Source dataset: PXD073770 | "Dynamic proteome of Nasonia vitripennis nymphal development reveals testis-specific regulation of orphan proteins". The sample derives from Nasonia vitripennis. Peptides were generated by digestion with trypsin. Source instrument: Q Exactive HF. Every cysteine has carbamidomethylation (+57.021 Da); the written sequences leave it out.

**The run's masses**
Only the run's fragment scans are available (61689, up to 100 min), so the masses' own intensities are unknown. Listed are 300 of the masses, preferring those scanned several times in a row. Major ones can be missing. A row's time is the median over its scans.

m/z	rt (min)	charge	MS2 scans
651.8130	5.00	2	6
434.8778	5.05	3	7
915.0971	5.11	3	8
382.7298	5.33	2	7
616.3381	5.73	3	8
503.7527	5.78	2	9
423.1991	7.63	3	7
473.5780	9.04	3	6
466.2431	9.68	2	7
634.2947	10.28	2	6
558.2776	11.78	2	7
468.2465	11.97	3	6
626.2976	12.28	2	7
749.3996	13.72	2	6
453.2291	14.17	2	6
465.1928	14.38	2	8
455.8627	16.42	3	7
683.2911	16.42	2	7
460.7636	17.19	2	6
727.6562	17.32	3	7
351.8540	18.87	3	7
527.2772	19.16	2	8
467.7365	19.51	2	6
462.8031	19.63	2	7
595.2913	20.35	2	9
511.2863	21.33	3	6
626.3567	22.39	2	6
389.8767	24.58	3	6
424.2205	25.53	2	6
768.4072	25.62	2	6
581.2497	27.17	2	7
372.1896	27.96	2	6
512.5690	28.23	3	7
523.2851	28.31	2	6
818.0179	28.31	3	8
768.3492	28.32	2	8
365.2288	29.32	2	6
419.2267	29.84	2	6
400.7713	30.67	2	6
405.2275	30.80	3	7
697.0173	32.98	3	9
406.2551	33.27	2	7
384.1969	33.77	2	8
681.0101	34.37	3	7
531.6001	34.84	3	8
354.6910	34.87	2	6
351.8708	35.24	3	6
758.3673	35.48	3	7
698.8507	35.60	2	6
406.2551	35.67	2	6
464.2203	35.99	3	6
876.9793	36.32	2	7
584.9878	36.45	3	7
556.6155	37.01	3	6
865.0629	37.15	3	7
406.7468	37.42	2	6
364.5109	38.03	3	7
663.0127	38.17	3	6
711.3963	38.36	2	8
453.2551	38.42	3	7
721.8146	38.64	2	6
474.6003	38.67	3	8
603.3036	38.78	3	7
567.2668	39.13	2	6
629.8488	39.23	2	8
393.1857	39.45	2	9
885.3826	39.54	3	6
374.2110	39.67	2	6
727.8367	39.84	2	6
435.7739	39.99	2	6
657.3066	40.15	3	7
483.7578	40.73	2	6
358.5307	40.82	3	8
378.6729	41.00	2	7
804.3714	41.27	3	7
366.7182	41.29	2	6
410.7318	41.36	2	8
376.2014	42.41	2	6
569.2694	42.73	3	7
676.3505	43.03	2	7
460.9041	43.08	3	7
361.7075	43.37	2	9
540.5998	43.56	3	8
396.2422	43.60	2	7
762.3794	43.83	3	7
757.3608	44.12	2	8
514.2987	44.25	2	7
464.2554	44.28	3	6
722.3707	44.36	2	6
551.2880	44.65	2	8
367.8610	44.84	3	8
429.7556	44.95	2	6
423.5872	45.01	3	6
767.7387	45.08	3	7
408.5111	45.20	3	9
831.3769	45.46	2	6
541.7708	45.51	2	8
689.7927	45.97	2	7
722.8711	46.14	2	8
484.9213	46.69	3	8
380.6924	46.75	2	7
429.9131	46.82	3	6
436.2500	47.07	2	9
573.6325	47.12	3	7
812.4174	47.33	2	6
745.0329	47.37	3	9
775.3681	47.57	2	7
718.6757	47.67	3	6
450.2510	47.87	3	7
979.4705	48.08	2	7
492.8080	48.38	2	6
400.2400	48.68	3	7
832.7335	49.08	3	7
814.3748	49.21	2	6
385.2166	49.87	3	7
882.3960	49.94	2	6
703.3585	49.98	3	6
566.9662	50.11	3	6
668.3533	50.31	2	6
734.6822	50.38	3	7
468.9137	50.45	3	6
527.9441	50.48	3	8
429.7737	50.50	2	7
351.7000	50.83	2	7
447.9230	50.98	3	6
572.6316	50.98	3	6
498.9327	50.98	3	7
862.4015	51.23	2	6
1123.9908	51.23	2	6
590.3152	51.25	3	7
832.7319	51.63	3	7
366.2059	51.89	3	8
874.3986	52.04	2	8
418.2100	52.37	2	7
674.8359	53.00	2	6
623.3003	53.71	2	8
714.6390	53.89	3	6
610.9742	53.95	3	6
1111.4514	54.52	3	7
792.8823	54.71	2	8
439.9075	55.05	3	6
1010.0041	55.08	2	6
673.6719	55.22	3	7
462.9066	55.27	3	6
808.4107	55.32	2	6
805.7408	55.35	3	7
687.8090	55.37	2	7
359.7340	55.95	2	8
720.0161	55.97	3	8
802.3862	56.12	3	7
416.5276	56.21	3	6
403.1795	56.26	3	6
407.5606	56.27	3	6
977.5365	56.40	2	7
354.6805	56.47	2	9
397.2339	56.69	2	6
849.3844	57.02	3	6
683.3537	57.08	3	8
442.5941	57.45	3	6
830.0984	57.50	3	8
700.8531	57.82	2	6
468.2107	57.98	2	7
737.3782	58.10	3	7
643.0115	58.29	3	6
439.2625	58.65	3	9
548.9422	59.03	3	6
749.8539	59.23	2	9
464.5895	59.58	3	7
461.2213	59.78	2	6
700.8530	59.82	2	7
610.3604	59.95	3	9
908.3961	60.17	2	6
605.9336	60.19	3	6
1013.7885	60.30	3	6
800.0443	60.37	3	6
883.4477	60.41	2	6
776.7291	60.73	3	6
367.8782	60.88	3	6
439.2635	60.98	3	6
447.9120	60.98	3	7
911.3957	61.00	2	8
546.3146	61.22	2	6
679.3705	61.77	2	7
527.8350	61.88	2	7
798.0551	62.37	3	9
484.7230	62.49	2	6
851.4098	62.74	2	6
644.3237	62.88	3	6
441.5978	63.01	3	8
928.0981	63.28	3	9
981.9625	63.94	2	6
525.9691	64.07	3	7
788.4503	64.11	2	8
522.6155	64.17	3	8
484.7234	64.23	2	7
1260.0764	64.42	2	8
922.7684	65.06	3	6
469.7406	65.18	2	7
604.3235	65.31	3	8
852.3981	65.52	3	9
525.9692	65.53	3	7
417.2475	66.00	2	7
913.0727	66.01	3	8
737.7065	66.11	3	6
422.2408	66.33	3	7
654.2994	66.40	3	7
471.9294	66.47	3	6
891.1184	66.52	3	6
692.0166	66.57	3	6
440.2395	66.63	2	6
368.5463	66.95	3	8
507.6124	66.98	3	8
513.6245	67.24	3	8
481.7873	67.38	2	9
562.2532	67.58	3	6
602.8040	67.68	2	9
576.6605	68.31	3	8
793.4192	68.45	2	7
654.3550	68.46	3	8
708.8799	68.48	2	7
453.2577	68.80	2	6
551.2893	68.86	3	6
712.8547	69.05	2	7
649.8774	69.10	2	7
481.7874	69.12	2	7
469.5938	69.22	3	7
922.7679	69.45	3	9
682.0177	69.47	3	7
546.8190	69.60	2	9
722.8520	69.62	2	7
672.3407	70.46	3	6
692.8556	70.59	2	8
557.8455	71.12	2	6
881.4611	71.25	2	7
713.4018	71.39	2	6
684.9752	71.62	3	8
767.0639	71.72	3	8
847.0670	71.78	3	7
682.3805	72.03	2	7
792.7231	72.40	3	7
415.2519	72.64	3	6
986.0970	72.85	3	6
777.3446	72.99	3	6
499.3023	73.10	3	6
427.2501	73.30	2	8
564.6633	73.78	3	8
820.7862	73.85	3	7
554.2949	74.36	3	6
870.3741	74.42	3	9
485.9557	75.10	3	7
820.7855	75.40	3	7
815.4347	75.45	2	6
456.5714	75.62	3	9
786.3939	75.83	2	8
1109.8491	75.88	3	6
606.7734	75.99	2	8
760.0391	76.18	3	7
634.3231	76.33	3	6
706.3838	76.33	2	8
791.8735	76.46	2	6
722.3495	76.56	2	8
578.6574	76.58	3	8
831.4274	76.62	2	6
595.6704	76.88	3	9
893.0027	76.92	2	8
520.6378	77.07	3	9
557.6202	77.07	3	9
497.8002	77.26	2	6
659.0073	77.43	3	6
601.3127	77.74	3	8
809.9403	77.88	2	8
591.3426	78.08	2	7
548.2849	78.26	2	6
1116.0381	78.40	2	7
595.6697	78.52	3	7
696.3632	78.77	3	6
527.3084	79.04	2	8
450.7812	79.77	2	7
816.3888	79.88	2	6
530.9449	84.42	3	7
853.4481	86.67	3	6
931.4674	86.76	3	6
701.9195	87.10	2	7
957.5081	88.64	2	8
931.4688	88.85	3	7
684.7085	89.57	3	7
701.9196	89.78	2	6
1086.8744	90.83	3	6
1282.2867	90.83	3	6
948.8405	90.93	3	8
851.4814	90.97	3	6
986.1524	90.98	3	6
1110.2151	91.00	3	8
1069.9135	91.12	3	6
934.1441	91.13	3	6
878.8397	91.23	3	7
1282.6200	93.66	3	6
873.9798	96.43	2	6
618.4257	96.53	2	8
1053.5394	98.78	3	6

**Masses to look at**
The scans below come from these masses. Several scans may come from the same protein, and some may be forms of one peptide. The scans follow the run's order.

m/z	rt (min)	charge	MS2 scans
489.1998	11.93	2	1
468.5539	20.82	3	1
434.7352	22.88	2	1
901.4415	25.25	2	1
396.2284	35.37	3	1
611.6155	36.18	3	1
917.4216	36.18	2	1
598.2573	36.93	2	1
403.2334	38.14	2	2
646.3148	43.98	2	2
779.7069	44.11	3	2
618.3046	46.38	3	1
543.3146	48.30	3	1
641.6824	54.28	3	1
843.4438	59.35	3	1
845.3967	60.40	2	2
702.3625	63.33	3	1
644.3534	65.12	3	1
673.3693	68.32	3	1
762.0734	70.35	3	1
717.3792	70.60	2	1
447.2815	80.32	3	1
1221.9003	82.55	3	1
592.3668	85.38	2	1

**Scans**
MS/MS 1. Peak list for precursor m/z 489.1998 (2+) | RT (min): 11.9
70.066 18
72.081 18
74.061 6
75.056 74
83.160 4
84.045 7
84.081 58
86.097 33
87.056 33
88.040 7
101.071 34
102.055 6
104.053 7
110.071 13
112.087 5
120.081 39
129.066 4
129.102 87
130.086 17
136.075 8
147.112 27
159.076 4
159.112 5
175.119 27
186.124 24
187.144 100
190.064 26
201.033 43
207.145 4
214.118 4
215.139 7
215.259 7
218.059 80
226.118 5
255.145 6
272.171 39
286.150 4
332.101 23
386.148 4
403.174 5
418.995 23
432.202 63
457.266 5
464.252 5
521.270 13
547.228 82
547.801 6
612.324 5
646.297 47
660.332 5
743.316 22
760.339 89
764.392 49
Leading candidate: GCNVDCPR
Reliability: near certain, 99%
Other possibilities: none close
Source protein: glutamine--fructose-6-phosphate transaminase (isomerizing) (100122547, A0A7M7IND0)
Explained peaks:
175.119	y1
272.171	y2
432.202	y3
547.228	y4
646.297	y5
760.339	y6
218.059	b2
332.101	b3
255.145	y2-17
743.316	y6-17
190.064	a2
186.124	internal-NV-28
214.118	internal-NV
70.066	immonium P
72.081	immonium V
87.056	immonium N
88.040	immonium D
112.087	immonium R-17

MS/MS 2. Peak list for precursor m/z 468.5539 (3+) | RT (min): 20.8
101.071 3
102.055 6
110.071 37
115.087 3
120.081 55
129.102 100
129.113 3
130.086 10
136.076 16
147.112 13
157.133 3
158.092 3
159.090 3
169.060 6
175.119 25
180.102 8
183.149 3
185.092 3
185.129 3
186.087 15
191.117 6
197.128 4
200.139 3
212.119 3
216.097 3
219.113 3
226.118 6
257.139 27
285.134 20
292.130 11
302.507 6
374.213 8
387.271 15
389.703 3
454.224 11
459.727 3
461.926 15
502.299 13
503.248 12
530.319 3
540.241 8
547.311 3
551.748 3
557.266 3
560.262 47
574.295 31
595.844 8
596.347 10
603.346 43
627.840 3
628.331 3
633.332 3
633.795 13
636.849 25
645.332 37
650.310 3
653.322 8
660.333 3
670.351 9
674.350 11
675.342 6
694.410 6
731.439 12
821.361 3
Leading candidate: HFPDECVSTRR
Reliability: near certain, 98%
Other possibilities: none close
Source protein: glutamine--fructose-6-phosphate transaminase (isomerizing) (100122547, A0A7M7IND0)
Explained peaks:
175.119	y1
389.703	y6^2
454.224	y7^2
560.262	y9^2
633.795	y10^2
285.134	b2
158.092	y1-17
551.748	y9-17^2
257.139	a2
102.055	immonium E
110.071	immonium H
120.081	immonium F
129.113	immonium R
Probably co-isolated: SGFAAEAQR, 2+, precursor 468.73. Ions: b3 292.130, y3 374.213, y5 574.295, y6 645.332

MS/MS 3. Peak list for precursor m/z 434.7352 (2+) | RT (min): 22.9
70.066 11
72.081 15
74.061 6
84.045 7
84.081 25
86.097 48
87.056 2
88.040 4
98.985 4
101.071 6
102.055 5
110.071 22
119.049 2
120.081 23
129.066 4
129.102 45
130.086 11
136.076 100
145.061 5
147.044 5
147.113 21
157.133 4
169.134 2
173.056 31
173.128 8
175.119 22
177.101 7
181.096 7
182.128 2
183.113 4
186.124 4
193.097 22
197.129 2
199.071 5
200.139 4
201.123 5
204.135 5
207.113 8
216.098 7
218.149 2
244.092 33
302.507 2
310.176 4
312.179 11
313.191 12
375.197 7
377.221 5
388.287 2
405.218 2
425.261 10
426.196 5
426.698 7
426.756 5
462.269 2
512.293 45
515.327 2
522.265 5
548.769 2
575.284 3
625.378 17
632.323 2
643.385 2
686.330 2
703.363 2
Leading candidate: DGALSIHR
Reliability: near certain, 99%
Other possibilities: none close
Source protein: glutamine--fructose-6-phosphate transaminase (isomerizing) (100122547, A0A7M7IND0)
Explained peaks:
175.119	y1
312.179	y2
425.261	y3
512.293	y4
625.378	y5
313.191	y5^2
377.221	y7^2
173.056	b2
244.092	b3
426.196	b5-18
88.040	a1
145.061	a2
216.098	a3
86.097	immonium L/I
110.071	immonium H

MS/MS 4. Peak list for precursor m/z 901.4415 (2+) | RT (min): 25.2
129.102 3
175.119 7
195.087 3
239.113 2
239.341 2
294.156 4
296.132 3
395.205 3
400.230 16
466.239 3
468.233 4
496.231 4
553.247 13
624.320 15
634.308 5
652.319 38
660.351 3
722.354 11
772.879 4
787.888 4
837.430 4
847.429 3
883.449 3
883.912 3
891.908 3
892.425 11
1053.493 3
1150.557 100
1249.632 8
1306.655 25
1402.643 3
Leading candidate: WATHGVPSEVNSHPQR
Reliability: near certain, 99%
Other possibilities: none close
Source protein: glutamine--fructose-6-phosphate transaminase (isomerizing) (100122547, A0A7M7IND0)
Explained peaks:
175.119	y1
400.230	y3
624.320	y5
837.430	y7
1053.493	y9
1150.557	y10
1249.632	y11
1306.655	y12
722.354	y13^2
772.879	y14^2
496.231	b4
553.247	b5
652.319	b6
1402.643	b13
634.308	b6-18
468.233	a4
892.425	precursor-18^2
195.087	internal-HG
239.113	internal-TH
294.156	internal-HGV
296.132	internal-THG
395.205	internal-THGV

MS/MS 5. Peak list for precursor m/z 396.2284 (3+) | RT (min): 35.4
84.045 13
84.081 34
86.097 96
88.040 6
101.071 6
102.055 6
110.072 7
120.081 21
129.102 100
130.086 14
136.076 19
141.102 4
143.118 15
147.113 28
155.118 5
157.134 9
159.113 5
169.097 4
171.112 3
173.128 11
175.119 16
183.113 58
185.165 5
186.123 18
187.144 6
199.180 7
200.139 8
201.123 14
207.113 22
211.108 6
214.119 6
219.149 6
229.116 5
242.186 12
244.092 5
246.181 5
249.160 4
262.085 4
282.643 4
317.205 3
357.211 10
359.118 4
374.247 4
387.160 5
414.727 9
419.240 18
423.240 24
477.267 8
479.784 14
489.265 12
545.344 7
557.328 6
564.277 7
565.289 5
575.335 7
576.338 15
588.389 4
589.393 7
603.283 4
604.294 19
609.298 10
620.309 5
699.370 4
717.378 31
Leading candidate: EVLKLDDQVK
Reliability: near certain, 99%
Other possibilities: none close
Source protein: glutamine--fructose-6-phosphate transaminase (isomerizing) (100122547, A0A7M7IND0)
Explained peaks:
147.113	y1
246.181	y2
489.265	y4
604.294	y5
717.378	y6
423.240	y7^2
479.784	y8^2
229.116	b2
129.102	y1-18
130.086	y1-17
357.211	y3-17
699.370	y6-18
414.727	y7-17^2
211.108	b2-18
102.055	a1
201.123	a2
359.118	internal-DDQ
84.045	immonium E-18
84.081	immonium K-17
86.097	immonium L/I
88.040	immonium D
101.071	immonium Q

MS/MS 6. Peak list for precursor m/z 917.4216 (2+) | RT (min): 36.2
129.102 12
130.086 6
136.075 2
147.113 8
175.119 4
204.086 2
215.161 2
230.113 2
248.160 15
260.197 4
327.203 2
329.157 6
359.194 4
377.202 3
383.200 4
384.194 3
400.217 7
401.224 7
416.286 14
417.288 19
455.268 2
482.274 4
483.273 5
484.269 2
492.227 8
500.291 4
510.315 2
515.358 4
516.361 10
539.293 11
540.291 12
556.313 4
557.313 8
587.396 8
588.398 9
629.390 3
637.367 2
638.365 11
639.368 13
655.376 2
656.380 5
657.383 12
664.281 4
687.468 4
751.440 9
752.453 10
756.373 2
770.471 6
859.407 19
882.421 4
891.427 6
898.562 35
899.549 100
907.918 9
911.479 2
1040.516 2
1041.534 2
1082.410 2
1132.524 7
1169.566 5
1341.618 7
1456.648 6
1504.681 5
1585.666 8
Leading candidate: DGRPIVICEEGDDETK selected as M+1
Reliability: near certain, 99%
Other possibilities: none close
Source protein: glutamine--fructose-6-phosphate transaminase (isomerizing) (100122547, A0A7M7IND0)
Explained peaks:
147.113	y1
248.160	y2
377.202	y3
492.227	y4
664.281	y6
1082.410	y9
1504.681	y13
859.407	y15^2
329.157	b3
539.293	b5
638.365	b6
751.440	b7
911.479	b8
1040.516	b9
1169.566	b10
1341.618	b12
1456.648	b13
1585.666	b14
129.102	y1-18
130.086	y1-17
359.194	y3-18
907.918	precursor-18^2
639.368	b6 M+1

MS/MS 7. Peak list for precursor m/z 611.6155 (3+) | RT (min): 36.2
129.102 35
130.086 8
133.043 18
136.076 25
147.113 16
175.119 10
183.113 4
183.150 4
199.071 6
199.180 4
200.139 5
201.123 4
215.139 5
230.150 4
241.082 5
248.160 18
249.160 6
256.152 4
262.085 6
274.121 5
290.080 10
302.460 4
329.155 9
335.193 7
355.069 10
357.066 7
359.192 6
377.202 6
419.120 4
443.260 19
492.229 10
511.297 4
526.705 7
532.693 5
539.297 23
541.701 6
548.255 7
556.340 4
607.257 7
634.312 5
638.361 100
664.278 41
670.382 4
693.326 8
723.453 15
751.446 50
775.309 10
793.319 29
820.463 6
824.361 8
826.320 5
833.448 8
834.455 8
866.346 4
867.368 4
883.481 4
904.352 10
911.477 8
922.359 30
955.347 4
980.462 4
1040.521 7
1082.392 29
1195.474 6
Leading candidate: DGRPIVICEEGDDETK
Reliability: near certain, 99%
Other possibilities: none close
Source protein: glutamine--fructose-6-phosphate transaminase (isomerizing) (100122547, A0A7M7IND0)
Explained peaks:
147.113	y1
248.160	y2
377.202	y3
492.229	y4
607.257	y5
664.278	y6
793.319	y7
922.359	y8
1082.392	y9
541.701	y9^2
1195.474	y10
329.155	b3
539.297	b5
638.361	b6
751.446	b7
911.477	b8
1040.521	b9
129.102	y1-18
130.086	y1-17
230.150	y2-18
359.192	y3-18
775.309	y7-18
904.352	y8-18
532.693	y9-18^2
511.297	a5
723.453	a7
883.481	a8
262.085	internal-CE-28
274.121	internal-IC
290.080	internal-CE
419.120	internal-CEE
133.043	immonium C(cam)

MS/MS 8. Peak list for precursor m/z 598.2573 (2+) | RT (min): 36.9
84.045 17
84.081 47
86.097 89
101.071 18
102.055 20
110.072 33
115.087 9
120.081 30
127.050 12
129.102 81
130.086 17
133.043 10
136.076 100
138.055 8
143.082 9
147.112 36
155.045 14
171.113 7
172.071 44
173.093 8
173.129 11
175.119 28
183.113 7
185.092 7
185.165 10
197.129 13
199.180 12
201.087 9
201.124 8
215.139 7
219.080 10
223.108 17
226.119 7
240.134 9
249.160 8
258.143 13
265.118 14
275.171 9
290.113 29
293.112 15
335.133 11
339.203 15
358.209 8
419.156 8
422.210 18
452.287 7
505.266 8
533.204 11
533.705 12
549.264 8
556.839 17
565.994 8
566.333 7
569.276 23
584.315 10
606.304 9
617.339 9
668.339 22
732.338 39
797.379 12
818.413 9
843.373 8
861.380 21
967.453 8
Leading candidate: GNYEYFM(ox)QK
Reliability: near certain, 99%
Other possibilities: none close
Source protein: glutamine--fructose-6-phosphate transaminase (isomerizing) (100122547, A0A7M7IND0)
Explained peaks:
147.112	y1
275.171	y2
422.210	y3
569.276	y4
732.338	y5
861.380	y6
172.071	b2
335.133	b3
129.102	y1-18
130.086	y1-17
258.143	y2-17
358.209	y3-64
668.339	y5-64
797.379	y6-64
843.373	y6-18
155.045	b2-17
84.045	immonium E-18
84.081	immonium K-17
101.071	immonium Q
102.055	immonium E
120.081	immonium F
136.076	immonium Y

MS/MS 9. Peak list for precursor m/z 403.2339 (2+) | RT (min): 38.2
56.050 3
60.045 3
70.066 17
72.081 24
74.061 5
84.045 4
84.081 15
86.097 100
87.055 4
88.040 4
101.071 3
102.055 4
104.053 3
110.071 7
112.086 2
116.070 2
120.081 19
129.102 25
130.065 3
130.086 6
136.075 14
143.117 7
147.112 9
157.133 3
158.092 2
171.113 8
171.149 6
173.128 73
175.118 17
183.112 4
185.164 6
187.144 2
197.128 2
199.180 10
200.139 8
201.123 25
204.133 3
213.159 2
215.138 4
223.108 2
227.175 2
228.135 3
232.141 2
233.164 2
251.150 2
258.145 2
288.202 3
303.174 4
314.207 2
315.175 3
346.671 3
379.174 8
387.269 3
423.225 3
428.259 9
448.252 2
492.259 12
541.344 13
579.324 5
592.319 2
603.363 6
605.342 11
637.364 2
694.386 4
Leading candidate: SLLIM(ox)GR
Reliability: near certain, 99%
Other possibilities: none close
Source protein: glutamine--fructose-6-phosphate transaminase (isomerizing) (100122547, A0A7M7IND0)
Explained peaks:
175.118	y1
232.141	y2
379.174	y3
492.259	y4
605.342	y5
303.174	y5^2
201.123	b2
314.207	b3
158.092	y1-17
315.175	y3-64
428.259	y4-64
541.344	y5-64
183.112	b2-18
60.045	a1
173.128	a2
199.180	internal-LL-28
227.175	internal-LL
86.097	immonium L/I
104.053	immonium M
112.086	immonium R-17

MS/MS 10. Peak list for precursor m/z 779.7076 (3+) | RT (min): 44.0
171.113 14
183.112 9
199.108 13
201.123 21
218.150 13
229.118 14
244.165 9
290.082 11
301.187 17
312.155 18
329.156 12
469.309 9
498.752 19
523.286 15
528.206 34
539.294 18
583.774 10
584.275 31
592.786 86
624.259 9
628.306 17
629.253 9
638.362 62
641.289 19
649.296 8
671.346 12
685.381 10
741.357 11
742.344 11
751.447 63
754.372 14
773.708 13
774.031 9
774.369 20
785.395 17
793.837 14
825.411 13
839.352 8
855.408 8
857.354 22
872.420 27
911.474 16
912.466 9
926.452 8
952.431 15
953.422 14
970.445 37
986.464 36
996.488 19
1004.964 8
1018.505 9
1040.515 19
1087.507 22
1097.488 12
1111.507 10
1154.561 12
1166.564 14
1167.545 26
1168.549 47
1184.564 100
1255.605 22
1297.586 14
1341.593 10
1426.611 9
Compared with scan 7, the neutral mass is about 504.28 Da heavier. The peaks in common include scan 7's b3, b5, b6, b7, b8 and b9. Moved by the same mass, divided by the ion's charge: that scan's y4 to 996.488 (y9 here), y6 to 1168.549 (y11 here), y7 to 1297.586 (y12 here), y8 to 1426.611 (y13 here), y9^2 to 793.837 (y14^2 here).
Leading candidate: DGRPIVICEEGDDETKSFAAK
Reliability: near certain, 99%
Other possibilities: none close
Source protein: glutamine--fructose-6-phosphate transaminase (isomerizing) (100122547, A0A7M7IND0)
Explained peaks:
218.150	y2
523.286	y5
996.488	y9
498.752	y9^2
1111.507	y10
1168.549	y11
1297.586	y12
649.296	y12^2
1426.611	y13
793.837	y14^2
1004.964	y18^2
741.357	y20^3
329.156	b3
539.294	b5
638.362	b6
751.447	b7
911.474	b8
1040.515	b9
1341.593	b12
201.123	y2-17
773.708	precursor-18^3
774.031	precursor-17^3
774.369	precursor-17^3 M+1

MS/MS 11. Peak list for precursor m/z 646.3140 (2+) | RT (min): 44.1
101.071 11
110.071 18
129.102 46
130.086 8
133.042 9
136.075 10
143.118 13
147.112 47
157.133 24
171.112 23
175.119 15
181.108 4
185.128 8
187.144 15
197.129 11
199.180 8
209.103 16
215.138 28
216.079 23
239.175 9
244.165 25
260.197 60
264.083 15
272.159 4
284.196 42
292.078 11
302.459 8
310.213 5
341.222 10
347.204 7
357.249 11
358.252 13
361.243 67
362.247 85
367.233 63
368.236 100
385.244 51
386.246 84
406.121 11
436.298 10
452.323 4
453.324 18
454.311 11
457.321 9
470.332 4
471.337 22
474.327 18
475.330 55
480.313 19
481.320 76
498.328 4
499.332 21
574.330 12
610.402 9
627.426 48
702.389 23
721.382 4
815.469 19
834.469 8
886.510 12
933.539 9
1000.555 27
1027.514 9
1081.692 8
Leading candidate: CMNALQQVTAR
Reliability: very likely, 90%
Other possibilities: none close
Source protein: glutamine--fructose-6-phosphate transaminase (isomerizing) (100122547, A0A7M7IND0)
Explained peaks:
175.119	y1
347.204	y3
574.330	y5
702.389	y6
815.469	y7
886.510	y8
1000.555	y9
292.078	b2
406.121	b3
133.042	a1
264.083	a2
101.071	immonium Q

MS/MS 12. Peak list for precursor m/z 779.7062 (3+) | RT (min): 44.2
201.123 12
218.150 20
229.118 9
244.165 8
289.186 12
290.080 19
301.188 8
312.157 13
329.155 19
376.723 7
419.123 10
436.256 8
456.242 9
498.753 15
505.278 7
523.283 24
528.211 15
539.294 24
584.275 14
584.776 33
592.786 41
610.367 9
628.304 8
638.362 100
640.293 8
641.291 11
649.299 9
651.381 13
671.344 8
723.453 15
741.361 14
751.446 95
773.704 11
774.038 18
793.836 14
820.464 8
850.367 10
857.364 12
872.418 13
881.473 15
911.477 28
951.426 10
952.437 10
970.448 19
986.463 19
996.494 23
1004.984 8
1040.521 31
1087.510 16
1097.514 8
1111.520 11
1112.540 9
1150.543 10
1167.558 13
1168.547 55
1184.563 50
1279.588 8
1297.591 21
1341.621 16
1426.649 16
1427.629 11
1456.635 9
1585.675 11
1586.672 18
The same precursor as scan 10 and at about the same time. Recurring here: that scan's y9^2, y10, y11, y12, y12^2, y14^2, y18^2 and y20^3.
Leading candidate: DGRPIVICEEGDDETKSFAAK
Reliability: near certain, 99%
Other possibilities: none close
Source protein: glutamine--fructose-6-phosphate transaminase (isomerizing) (100122547, A0A7M7IND0)
Explained peaks:
218.150	y2
289.186	y3
436.256	y4
523.283	y5
651.381	y6
376.723	y7^2
881.473	y8
996.494	y9
498.753	y9^2
1111.520	y10
1168.547	y11
584.776	y11^2
1297.591	y12
649.299	y12^2
1426.649	y13
1586.672	y14
793.836	y14^2
850.367	y15^2
1004.984	y18^2
741.361	y20^3
329.155	b3
539.294	b5
638.362	b6
751.446	b7
911.477	b8
456.242	b8^2
1040.521	b9
1341.621	b12
1456.635	b13
1585.675	b14
951.426	b17^2
201.123	y2-17
505.278	y5-18
1150.543	y11-18
1279.588	y12-18
640.293	y12-18^2
610.367	a6
723.453	a7
773.704	precursor-18^3
774.038	precursor-17^3
290.080	internal-CE
419.123	internal-CEE

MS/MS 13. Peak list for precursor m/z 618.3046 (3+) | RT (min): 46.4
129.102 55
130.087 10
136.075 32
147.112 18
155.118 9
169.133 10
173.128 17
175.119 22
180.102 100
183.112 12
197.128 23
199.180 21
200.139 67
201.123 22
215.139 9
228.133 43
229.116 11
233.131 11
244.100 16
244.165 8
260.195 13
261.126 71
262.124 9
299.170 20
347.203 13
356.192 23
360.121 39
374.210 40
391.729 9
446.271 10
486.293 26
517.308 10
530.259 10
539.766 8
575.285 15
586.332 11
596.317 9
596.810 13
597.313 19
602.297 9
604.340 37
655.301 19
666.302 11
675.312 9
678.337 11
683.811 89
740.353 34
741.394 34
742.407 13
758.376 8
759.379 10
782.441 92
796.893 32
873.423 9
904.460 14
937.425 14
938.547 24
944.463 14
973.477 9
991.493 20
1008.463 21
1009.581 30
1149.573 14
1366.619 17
Leading candidate: LM(ox)LIGCGTSYHSAVATR
Reliability: near certain, 99%
Other possibilities: none close
Source protein: glutamine--fructose-6-phosphate transaminase (isomerizing) (100122547, A0A7M7IND0)
Explained peaks:
175.119	y1
347.203	y3
446.271	y4
517.308	y5
604.340	y6
741.394	y7
904.460	y8
991.493	y9
575.285	y11^2
655.301	y12^2
1366.619	y13
683.811	y13^2
740.353	y14^2
796.893	y15^2
261.126	b2
374.210	b3
586.332	y6-18
973.477	y9-18
197.128	b2-64
233.131	a2
136.075	immonium Y

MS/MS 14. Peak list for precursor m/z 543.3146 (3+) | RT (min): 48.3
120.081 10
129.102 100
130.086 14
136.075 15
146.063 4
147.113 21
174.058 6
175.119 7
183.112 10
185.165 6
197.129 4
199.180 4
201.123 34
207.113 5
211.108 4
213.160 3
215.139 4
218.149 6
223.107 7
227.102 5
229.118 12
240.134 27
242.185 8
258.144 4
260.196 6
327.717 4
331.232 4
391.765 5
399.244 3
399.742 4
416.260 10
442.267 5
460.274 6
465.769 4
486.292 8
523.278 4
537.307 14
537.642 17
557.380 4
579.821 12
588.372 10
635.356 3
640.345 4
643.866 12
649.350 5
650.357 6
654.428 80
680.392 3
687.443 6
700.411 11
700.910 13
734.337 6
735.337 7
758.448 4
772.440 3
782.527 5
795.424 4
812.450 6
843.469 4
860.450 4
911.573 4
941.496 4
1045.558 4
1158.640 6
Relative to scan 5, this peptide measures about 441.26 Da heavier. Recurring here: that scan's b2 and y1. Shifted by that mass, divided by the ion's charge: scan 5's y2 to 687.443 (y6 here), y5 to 1045.558 (y9 here), y6 to 1158.640 (y10 here), y7^2 to 643.866 (y11^2 here), y8^2 to 700.411 (y12^2 here).
Leading candidate: EVLKLDDQVKELAK
Reliability: near certain, 99%
Other possibilities: none close
Source protein: glutamine--fructose-6-phosphate transaminase (isomerizing) (100122547, A0A7M7IND0)
Explained peaks:
147.113	y1
218.149	y2
331.232	y3
460.274	y4
588.372	y5
687.443	y6
465.769	y8^2
1045.558	y9
523.278	y9^2
1158.640	y10
579.821	y10^2
643.866	y11^2
700.411	y12^2
229.118	b2
941.496	b8
649.350	b11^2
129.102	y1-18
130.086	y1-17
442.267	y4-18
399.244	y7-18^2
399.742	y7-17^2
635.356	y11-17^2
211.108	b2-18
680.392	b6-18
795.424	b7-18
640.345	b11-18^2
201.123	a2
537.307	precursor-18^3
537.642	precursor-17^3
700.910	y12^2 M+1

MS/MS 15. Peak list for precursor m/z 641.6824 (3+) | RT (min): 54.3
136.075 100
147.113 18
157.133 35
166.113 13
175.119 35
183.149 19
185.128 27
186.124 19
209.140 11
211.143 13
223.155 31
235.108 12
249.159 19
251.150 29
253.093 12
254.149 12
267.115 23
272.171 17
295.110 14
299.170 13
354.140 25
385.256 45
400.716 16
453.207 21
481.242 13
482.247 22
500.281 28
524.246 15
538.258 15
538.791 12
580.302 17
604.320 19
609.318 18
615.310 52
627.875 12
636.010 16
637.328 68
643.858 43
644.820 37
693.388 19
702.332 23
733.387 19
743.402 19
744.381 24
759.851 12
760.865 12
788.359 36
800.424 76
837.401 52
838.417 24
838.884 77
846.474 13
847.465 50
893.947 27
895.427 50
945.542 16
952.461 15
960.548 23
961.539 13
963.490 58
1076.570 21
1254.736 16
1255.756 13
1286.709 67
Leading candidate: LATDHVPILYGKDDLPR
Reliability: near certain, 99%
Other possibilities: none close
Source protein: glutamine--fructose-6-phosphate transaminase (isomerizing) (100122547, A0A7M7IND0)
Explained peaks:
175.119	y1
272.171	y2
385.256	y3
500.281	y4
615.310	y5
743.402	y6
800.424	y7
400.716	y7^2
963.490	y8
482.247	y8^2
1076.570	y9
538.791	y9^2
1286.709	y11
643.858	y11^2
693.388	y12^2
185.128	b2
538.258	b5
637.328	b6
847.465	b8
960.548	b9
157.133	a2
636.010	precursor-17^3
183.149	internal-PI-28
186.124	internal-GK
211.143	internal-PI
253.093	internal-DH
354.140	internal-TDH
453.207	internal-TDHV
136.075	immonium Y

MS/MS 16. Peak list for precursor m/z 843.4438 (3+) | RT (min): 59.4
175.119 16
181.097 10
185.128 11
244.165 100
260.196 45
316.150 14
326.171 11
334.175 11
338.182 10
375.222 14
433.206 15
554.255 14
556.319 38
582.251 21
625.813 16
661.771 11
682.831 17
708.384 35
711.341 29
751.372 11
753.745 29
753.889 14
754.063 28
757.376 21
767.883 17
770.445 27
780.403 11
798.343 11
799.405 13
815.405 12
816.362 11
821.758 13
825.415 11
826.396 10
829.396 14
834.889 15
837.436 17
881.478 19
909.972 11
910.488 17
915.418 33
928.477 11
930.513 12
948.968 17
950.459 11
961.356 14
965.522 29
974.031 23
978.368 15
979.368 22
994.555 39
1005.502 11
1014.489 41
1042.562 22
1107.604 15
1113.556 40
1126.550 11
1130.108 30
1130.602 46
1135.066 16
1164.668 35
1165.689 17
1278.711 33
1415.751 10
Leading candidate: SDIEHSFVVVHNGIITNYKDIK
Reliability: near certain, 99%
Other possibilities: none close
Source protein: glutamine--fructose-6-phosphate transaminase (isomerizing) (100122547, A0A7M7IND0)
Explained peaks:
260.196	y2
375.222	y3
881.478	y7
994.555	y8
1164.668	y10
1278.711	y11
1415.751	y12
708.384	y12^2
930.513	y16^2
974.031	y17^2
1042.562	y18^2
316.150	b3
582.251	b5
816.362	b7
915.418	b8
1014.489	b9
1113.556	b10
625.813	b11^2
682.831	b12^2
711.341	b13^2
767.883	b14^2
1135.066	b20^2
965.522	y17-17^2
798.343	b7-18
1126.550	b20-17^2
554.255	a5
837.436	precursor-18^3
334.175	internal-SFV

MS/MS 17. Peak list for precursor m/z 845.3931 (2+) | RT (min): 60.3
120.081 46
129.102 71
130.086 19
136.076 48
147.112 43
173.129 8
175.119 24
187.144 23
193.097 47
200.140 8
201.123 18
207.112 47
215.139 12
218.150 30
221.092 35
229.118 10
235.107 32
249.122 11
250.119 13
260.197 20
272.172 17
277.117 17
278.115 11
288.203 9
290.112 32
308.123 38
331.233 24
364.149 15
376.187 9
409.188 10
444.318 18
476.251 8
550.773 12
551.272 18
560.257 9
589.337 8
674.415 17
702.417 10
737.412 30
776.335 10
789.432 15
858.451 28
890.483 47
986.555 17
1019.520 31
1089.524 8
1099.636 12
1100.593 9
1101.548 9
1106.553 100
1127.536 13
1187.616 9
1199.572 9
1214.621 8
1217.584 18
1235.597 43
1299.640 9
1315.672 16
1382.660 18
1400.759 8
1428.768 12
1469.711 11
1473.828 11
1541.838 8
Leading candidate: GYSFESETDTEIIAK
Reliability: near certain, 99%
Other possibilities: none close
Source protein: glutamine--fructose-6-phosphate transaminase (isomerizing) (100122547, A0A7M7IND0)
Explained peaks:
147.112	y1
218.150	y2
331.233	y3
444.318	y4
789.432	y7
890.483	y8
1019.520	y9
1106.553	y10
1235.597	y11
1382.660	y12
1469.711	y13
221.092	b2
308.123	b3
129.102	y1-18
130.086	y1-17
200.140	y2-18
201.123	y2-17
1089.524	y10-17
1217.584	y11-18
290.112	b3-18
193.097	a2
207.112	internal-SF-28
235.107	internal-SF
249.122	internal-FE-28
277.117	internal-FE
364.149	internal-SFE
120.081	immonium F
136.076	immonium Y
Probably co-isolated: AFKELIKPVMNELR, 2+, precursor 844.48. Ions: y1 175.119, y2 288.203, b4 476.251, b5 589.337, b6 702.417, y7 858.451, b12 1400.759

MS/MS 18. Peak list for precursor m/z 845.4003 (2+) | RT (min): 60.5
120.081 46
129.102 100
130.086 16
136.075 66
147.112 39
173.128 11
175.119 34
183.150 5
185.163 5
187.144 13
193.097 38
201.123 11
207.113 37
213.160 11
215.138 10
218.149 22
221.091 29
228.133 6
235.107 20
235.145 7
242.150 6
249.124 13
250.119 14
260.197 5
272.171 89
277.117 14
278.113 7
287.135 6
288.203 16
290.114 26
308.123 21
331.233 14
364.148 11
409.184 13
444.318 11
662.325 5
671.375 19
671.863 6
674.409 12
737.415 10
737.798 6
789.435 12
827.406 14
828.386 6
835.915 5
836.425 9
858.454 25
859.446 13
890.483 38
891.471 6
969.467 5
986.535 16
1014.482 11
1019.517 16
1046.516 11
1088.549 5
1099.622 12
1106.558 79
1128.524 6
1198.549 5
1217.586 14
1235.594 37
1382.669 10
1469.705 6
Same precursor as scan 17 and at about the same time. Shared peaks include that scan's y4, y7, y8, y9, y10, y11, y12 and y13.
Leading candidate: GYSFESETDTEIIAK
Reliability: near certain, 99%
Other possibilities: none close
Source protein: glutamine--fructose-6-phosphate transaminase (isomerizing) (100122547, A0A7M7IND0)
Explained peaks:
147.112	y1
218.149	y2
331.233	y3
444.318	y4
674.409	y6
789.435	y7
890.483	y8
1019.517	y9
1106.558	y10
1235.594	y11
1382.669	y12
1469.705	y13
221.091	b2
308.123	b3
129.102	y1-18
130.086	y1-17
201.123	y2-17
1088.549	y10-18
1217.586	y11-18
290.114	b3-18
193.097	a2
207.113	internal-SF-28
235.107	internal-SF
249.124	internal-FE-28
277.117	internal-FE
364.148	internal-SFE
120.081	immonium F
136.075	immonium Y

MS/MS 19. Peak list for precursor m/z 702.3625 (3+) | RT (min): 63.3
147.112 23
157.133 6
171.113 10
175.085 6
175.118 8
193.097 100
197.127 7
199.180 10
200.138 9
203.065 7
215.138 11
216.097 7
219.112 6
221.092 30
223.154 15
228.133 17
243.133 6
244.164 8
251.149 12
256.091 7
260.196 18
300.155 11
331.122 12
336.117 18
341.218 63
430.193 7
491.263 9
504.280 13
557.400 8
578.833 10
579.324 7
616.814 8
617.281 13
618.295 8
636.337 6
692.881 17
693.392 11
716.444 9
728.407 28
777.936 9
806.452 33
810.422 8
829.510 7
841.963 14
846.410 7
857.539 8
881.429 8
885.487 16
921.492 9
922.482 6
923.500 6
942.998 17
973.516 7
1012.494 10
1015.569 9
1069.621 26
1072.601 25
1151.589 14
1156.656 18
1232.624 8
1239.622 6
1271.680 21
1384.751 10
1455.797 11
Leading candidate: GYDSAGVALDSPDGKDIAIIK
Reliability: near certain, 99%
Other possibilities: none close
Source protein: glutamine--fructose-6-phosphate transaminase (isomerizing) (100122547, A0A7M7IND0)
Explained peaks:
147.112	y1
260.196	y2
557.400	y5
857.539	y8
1069.621	y10
1156.656	y11
578.833	y11^2
1271.680	y12
636.337	y12^2
1384.751	y13
692.881	y13^2
1455.797	y14
728.407	y14^2
777.936	y15^2
806.452	y16^2
841.963	y17^2
885.487	y18^2
942.998	y19^2
221.092	b2
336.117	b3
193.097	a2
203.065	internal-DS
216.097	internal-SAG
228.133	internal-AGV
300.155	internal-ALD
331.122	internal-DSAG
Probably co-isolated: GLCGGEIVIYPPK, 2+, precursor 701.88. Ions: b2 171.113, y2 244.164, y3 341.218, y4 504.280, y7 829.510, y10 1072.601, y11 1232.624

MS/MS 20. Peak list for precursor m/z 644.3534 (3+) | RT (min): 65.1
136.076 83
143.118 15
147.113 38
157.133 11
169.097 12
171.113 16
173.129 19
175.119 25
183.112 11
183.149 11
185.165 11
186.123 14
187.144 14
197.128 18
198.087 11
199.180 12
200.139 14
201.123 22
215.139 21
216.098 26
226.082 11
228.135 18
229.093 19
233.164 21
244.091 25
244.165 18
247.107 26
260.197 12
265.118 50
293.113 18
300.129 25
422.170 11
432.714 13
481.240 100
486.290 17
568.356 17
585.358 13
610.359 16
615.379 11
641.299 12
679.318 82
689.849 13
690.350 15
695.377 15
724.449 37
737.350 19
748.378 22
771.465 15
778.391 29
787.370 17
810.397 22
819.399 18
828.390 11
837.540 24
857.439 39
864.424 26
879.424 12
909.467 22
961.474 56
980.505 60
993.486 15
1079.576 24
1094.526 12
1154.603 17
Leading candidate: GRGALIVGITNTVGSSICR
Reliability: very likely, 90%
Other possibilities: none close
Source protein: glutamine--fructose-6-phosphate transaminase (isomerizing) (100122547, A0A7M7IND0)
Explained peaks:
175.119	y1
679.318	y6
778.391	y7
879.424	y8
993.486	y9
1094.526	y10
568.356	b6
724.449	b8
837.540	b9

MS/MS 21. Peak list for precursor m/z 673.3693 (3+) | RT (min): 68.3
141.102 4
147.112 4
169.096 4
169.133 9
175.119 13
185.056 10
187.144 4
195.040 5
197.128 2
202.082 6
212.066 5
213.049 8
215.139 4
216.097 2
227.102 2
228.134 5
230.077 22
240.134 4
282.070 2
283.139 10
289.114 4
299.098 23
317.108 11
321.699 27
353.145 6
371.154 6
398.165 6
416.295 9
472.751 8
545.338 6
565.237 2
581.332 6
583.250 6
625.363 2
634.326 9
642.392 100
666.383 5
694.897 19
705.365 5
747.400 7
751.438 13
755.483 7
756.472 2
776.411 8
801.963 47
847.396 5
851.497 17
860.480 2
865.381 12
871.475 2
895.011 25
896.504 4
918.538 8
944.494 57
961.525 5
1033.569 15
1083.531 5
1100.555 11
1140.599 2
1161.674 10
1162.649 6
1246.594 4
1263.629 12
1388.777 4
Leading candidate: DNSVTLGGIKDYIPEIKR
Reliability: near certain, 99%
Other possibilities: none close
Source protein: glutamine--fructose-6-phosphate transaminase (isomerizing) (100122547, A0A7M7IND0)
Explained peaks:
175.119	y1
416.295	y3
545.338	y4
642.392	y5
321.699	y5^2
918.538	y7
1033.569	y8
581.332	y9^2
666.383	y11^2
1388.777	y12
694.897	y12^2
751.438	y13^2
801.963	y14^2
851.497	y15^2
895.011	y16^2
230.077	b2
317.108	b3
1100.555	b11
1263.629	b12
625.363	y5-17
212.066	b2-18
213.049	b2-17
299.098	b3-18
398.165	b4-18
1083.531	b11-17
1246.594	b12-17
202.082	a2
289.114	a3
187.144	internal-TL-28
197.128	internal-TL-18
215.139	internal-TL
227.102	internal-PE
228.134	internal-LGG

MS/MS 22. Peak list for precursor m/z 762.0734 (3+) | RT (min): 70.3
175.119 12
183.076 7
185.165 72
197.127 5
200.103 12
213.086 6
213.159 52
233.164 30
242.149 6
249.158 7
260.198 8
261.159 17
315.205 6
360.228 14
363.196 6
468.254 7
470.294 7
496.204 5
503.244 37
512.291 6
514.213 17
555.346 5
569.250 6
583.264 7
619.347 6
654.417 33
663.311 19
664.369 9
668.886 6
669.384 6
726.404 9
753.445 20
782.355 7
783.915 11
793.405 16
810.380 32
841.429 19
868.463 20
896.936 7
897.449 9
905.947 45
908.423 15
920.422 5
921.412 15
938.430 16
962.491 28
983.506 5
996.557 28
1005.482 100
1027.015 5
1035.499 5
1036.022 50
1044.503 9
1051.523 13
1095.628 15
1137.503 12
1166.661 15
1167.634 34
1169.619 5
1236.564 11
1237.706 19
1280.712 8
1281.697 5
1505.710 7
Leading candidate: VIFLEDDDVAAVKDGALSIHR selected as M+1
Reliability: near certain, 99%
Other possibilities: none close
Source protein: glutamine--fructose-6-phosphate transaminase (isomerizing) (100122547, A0A7M7IND0)
Explained peaks:
175.119	y1
512.291	y4
868.463	y8
996.557	y9
1095.628	y10
1166.661	y11
1237.706	y12
619.347	y12^2
668.886	y13^2
726.404	y14^2
783.915	y15^2
841.429	y16^2
905.947	y17^2
962.491	y18^2
1036.022	y19^2
213.159	b2
360.228	b3
896.936	y17-18^2
1027.015	y19-18^2
185.165	a2
233.164	internal-IF-28
242.149	internal-VAA
261.159	internal-IF
669.384	y13^2 M+1

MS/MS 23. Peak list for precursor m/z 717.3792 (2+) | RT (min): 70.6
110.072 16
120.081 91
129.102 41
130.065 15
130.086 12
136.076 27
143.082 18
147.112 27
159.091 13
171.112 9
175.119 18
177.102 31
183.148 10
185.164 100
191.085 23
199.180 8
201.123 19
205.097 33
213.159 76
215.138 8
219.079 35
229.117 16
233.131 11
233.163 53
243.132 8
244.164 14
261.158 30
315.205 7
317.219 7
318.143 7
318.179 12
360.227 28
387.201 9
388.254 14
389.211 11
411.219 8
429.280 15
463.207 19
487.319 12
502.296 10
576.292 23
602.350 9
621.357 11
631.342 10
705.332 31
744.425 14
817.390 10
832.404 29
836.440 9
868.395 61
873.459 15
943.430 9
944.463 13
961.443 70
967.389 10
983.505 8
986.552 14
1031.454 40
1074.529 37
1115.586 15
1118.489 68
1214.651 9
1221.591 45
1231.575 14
Leading candidate: VIFLEDDDVAAVK
Reliability: near certain, 99%
Other possibilities: none close
Source protein: glutamine--fructose-6-phosphate transaminase (isomerizing) (100122547, A0A7M7IND0)
Explained peaks:
147.112	y1
317.219	y3
388.254	y4
487.319	y5
961.443	y9
1074.529	y10
1221.591	y11
213.159	b2
360.227	b3
602.350	b5
832.404	b7
129.102	y1-18
130.086	y1-17
943.430	y9-18
185.164	a2
120.081	immonium F
Probably co-isolated: GFLSYYEICQR, 2+, precursor 718.34. Ions: y1 175.119, b2 205.097, b3 318.179, y3 463.207, y4 576.292, y5 705.332, y6 868.395, y7 1031.454, y8 1118.489, y9 1231.575

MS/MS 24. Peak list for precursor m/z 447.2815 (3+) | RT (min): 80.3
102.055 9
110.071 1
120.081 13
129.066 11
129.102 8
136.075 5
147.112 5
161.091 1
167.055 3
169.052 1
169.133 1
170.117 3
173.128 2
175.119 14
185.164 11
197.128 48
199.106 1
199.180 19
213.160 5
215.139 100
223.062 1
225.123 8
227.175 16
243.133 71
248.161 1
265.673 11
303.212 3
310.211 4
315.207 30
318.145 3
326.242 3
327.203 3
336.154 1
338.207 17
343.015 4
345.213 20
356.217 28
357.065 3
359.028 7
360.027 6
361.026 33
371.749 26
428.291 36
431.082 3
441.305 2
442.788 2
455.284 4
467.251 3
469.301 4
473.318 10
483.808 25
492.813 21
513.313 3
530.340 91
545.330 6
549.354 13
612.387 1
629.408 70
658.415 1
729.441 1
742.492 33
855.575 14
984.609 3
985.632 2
Leading candidate: EILELLVGGLKR
Reliability: near certain, 99%
Other possibilities: none close
Source protein: glutamine--fructose-6-phosphate transaminase (isomerizing) (100122547, A0A7M7IND0)
Explained peaks:
175.119	y1
303.212	y2
473.318	y4
530.340	y5
265.673	y5^2
629.408	y6
315.207	y6^2
742.492	y7
371.749	y7^2
855.575	y8
428.291	y8^2
984.609	y9
492.813	y9^2
549.354	y10^2
243.133	b2
356.217	b3
513.313	y5-17
612.387	y6-17
483.808	y9-18^2
225.123	b2-18
338.207	b3-18
467.251	b4-18
102.055	a1
215.139	a2
185.164	internal-LV-28
199.180	internal-IL-28
213.160	internal-LV
227.175	internal-IL
326.242	internal-LLV
327.203	internal-LVGG
455.284	internal-ELLV
469.301	internal-ILEL

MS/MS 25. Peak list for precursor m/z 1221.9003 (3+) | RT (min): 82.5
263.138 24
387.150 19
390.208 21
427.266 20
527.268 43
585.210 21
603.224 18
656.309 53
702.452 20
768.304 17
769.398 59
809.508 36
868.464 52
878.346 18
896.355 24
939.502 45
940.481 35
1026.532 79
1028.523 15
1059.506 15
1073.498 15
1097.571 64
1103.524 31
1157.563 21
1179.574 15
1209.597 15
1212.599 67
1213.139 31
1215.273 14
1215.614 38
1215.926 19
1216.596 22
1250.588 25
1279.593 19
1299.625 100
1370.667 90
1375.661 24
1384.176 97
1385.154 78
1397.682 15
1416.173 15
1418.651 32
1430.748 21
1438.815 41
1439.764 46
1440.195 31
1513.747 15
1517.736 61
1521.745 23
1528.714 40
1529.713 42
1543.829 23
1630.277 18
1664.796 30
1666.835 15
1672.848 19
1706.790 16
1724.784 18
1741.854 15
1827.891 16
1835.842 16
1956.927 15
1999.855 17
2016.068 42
Leading candidate: SESTSEFQPLEDKEVEYFFASDASAVIEHTNR selected as M+1
Reliability: near certain, 99%
Other possibilities: none close
Source protein: glutamine--fructose-6-phosphate transaminase (isomerizing) (100122547, A0A7M7IND0)
Explained peaks:
390.208	y3
527.268	y4
656.309	y5
769.398	y6
868.464	y7
939.502	y8
1026.532	y9
1097.571	y10
1212.599	y11
1299.625	y12
1370.667	y13
1517.736	y14
1664.796	y15
1827.891	y16
1956.927	y17
1384.176	y24^2
1521.745	y26^2
768.304	b7
896.355	b8
1706.790	b15
1835.842	b16
1073.498	b18^2
1375.661	y24-17^2
387.150	b4-18
603.224	b6-18
878.346	b8-18

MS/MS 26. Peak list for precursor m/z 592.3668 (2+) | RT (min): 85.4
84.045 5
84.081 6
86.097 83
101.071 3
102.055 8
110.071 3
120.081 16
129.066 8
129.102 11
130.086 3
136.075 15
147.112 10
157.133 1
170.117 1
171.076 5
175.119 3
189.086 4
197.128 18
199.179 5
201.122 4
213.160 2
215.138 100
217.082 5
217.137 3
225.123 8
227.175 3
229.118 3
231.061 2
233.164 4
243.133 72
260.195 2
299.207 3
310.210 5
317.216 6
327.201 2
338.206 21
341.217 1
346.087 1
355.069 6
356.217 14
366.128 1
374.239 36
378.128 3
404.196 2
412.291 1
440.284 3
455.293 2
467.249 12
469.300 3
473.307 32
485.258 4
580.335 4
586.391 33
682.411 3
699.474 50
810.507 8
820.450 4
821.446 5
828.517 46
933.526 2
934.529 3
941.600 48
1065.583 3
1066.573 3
Compared with scan 24, this peptide measures about 156.10 Da lighter. The peaks in common include scan 24's b2 and b3. Shifted by that mass: scan 24's y2 to 147.112 (y1 here), y4 to 317.216 (y3 here), y5 to 374.239 (y4 here), y6 to 473.307 (y5 here), y7 to 586.391 (y6 here).
Leading candidate: EILELLVGGLK
Reliability: near certain, 99%
Other possibilities: none close
Source protein: glutamine--fructose-6-phosphate transaminase (isomerizing) (100122547, A0A7M7IND0)
Explained peaks:
147.112	y1
260.195	y2
317.216	y3
374.239	y4
473.307	y5
586.391	y6
699.474	y7
828.517	y8
941.600	y9
243.133	b2
356.217	b3
485.258	b4
129.102	y1-18
130.086	y1-17
299.207	y3-18
225.123	b2-18
338.206	b3-18
467.249	b4-18
580.335	b5-18
102.055	a1
215.138	a2
199.179	internal-IL-28
213.160	internal-LV
227.175	internal-IL
327.201	internal-LVGG
469.300	internal-ILEL
84.045	immonium E-18
84.081	immonium K-17
86.097	immonium L/I

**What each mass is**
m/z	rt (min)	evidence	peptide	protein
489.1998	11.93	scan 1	GCNVDCPR	glutamine--fructose-6-phosphate transaminase (isomerizing) (A0A7M7IND0)
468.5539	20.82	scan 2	HFPDECVSTRR	glutamine--fructose-6-phosphate transaminase (isomerizing) (A0A7M7IND0)
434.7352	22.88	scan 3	DGALSIHR	glutamine--fructose-6-phosphate transaminase (isomerizing) (A0A7M7IND0)
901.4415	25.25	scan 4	WATHGVPSEVNSHPQR	glutamine--fructose-6-phosphate transaminase (isomerizing) (A0A7M7IND0)
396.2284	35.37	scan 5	EVLKLDDQVK	glutamine--fructose-6-phosphate transaminase (isomerizing) (A0A7M7IND0)
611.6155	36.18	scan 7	DGRPIVICEEGDDETK	glutamine--fructose-6-phosphate transaminase (isomerizing) (A0A7M7IND0)
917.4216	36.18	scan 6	DGRPIVICEEGDDETK selected as M+1	glutamine--fructose-6-phosphate transaminase (isomerizing) (A0A7M7IND0)
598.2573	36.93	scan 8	GNYEYFM(ox)QK	glutamine--fructose-6-phosphate transaminase (isomerizing) (A0A7M7IND0)
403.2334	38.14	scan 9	SLLIM(ox)GR	glutamine--fructose-6-phosphate transaminase (isomerizing) (A0A7M7IND0)
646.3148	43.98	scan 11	CMNALQQVTAR	glutamine--fructose-6-phosphate transaminase (isomerizing) (A0A7M7IND0)
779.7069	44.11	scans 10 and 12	DGRPIVICEEGDDETKSFAAK	glutamine--fructose-6-phosphate transaminase (isomerizing) (A0A7M7IND0)
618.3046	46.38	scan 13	LM(ox)LIGCGTSYHSAVATR	glutamine--fructose-6-phosphate transaminase (isomerizing) (A0A7M7IND0)
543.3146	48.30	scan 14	EVLKLDDQVKELAK	glutamine--fructose-6-phosphate transaminase (isomerizing) (A0A7M7IND0)
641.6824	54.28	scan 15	LATDHVPILYGKDDLPR	glutamine--fructose-6-phosphate transaminase (isomerizing) (A0A7M7IND0)
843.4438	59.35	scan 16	SDIEHSFVVVHNGIITNYKDIK	glutamine--fructose-6-phosphate transaminase (isomerizing) (A0A7M7IND0)
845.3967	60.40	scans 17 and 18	GYSFESETDTEIIAK	glutamine--fructose-6-phosphate transaminase (isomerizing) (A0A7M7IND0)
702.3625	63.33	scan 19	GYDSAGVALDSPDGKDIAIIK	glutamine--fructose-6-phosphate transaminase (isomerizing) (A0A7M7IND0)
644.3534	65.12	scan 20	GRGALIVGITNTVGSSICR	glutamine--fructose-6-phosphate transaminase (isomerizing) (A0A7M7IND0)
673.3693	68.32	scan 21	DNSVTLGGIKDYIPEIKR	glutamine--fructose-6-phosphate transaminase (isomerizing) (A0A7M7IND0)
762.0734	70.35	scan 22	VIFLEDDDVAAVKDGALSIHR selected as M+1	glutamine--fructose-6-phosphate transaminase (isomerizing) (A0A7M7IND0)
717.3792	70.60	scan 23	VIFLEDDDVAAVK	glutamine--fructose-6-phosphate transaminase (isomerizing) (A0A7M7IND0)
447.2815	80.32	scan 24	EILELLVGGLKR	glutamine--fructose-6-phosphate transaminase (isomerizing) (A0A7M7IND0)
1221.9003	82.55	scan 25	SESTSEFQPLEDKEVEYFFASDASAVIEHTNR selected as M+1	glutamine--fructose-6-phosphate transaminase (isomerizing) (A0A7M7IND0)
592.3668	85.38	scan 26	EILELLVGGLK	glutamine--fructose-6-phosphate transaminase (isomerizing) (A0A7M7IND0)

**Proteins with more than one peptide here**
- Scans 1, 2, 3, 4, 5, 6, 7, 8, 9, 10, 11, 12, 13, 14, 15, 16, 17, 18, 19, 20, 21, 22, 23, 24, 25 and 26: 23 peptides of glutamine--fructose-6-phosphate transaminase (isomerizing) (100122547, A0A7M7IND0). These scans cover residues 18-29, 34-54, 89-126, 133-147, 184-194, 208-224, 252-304, 330-338, 359-376, 380-396, 449-467, 530-543, 550-556, 613-644 and 676-683 of its 692 residues.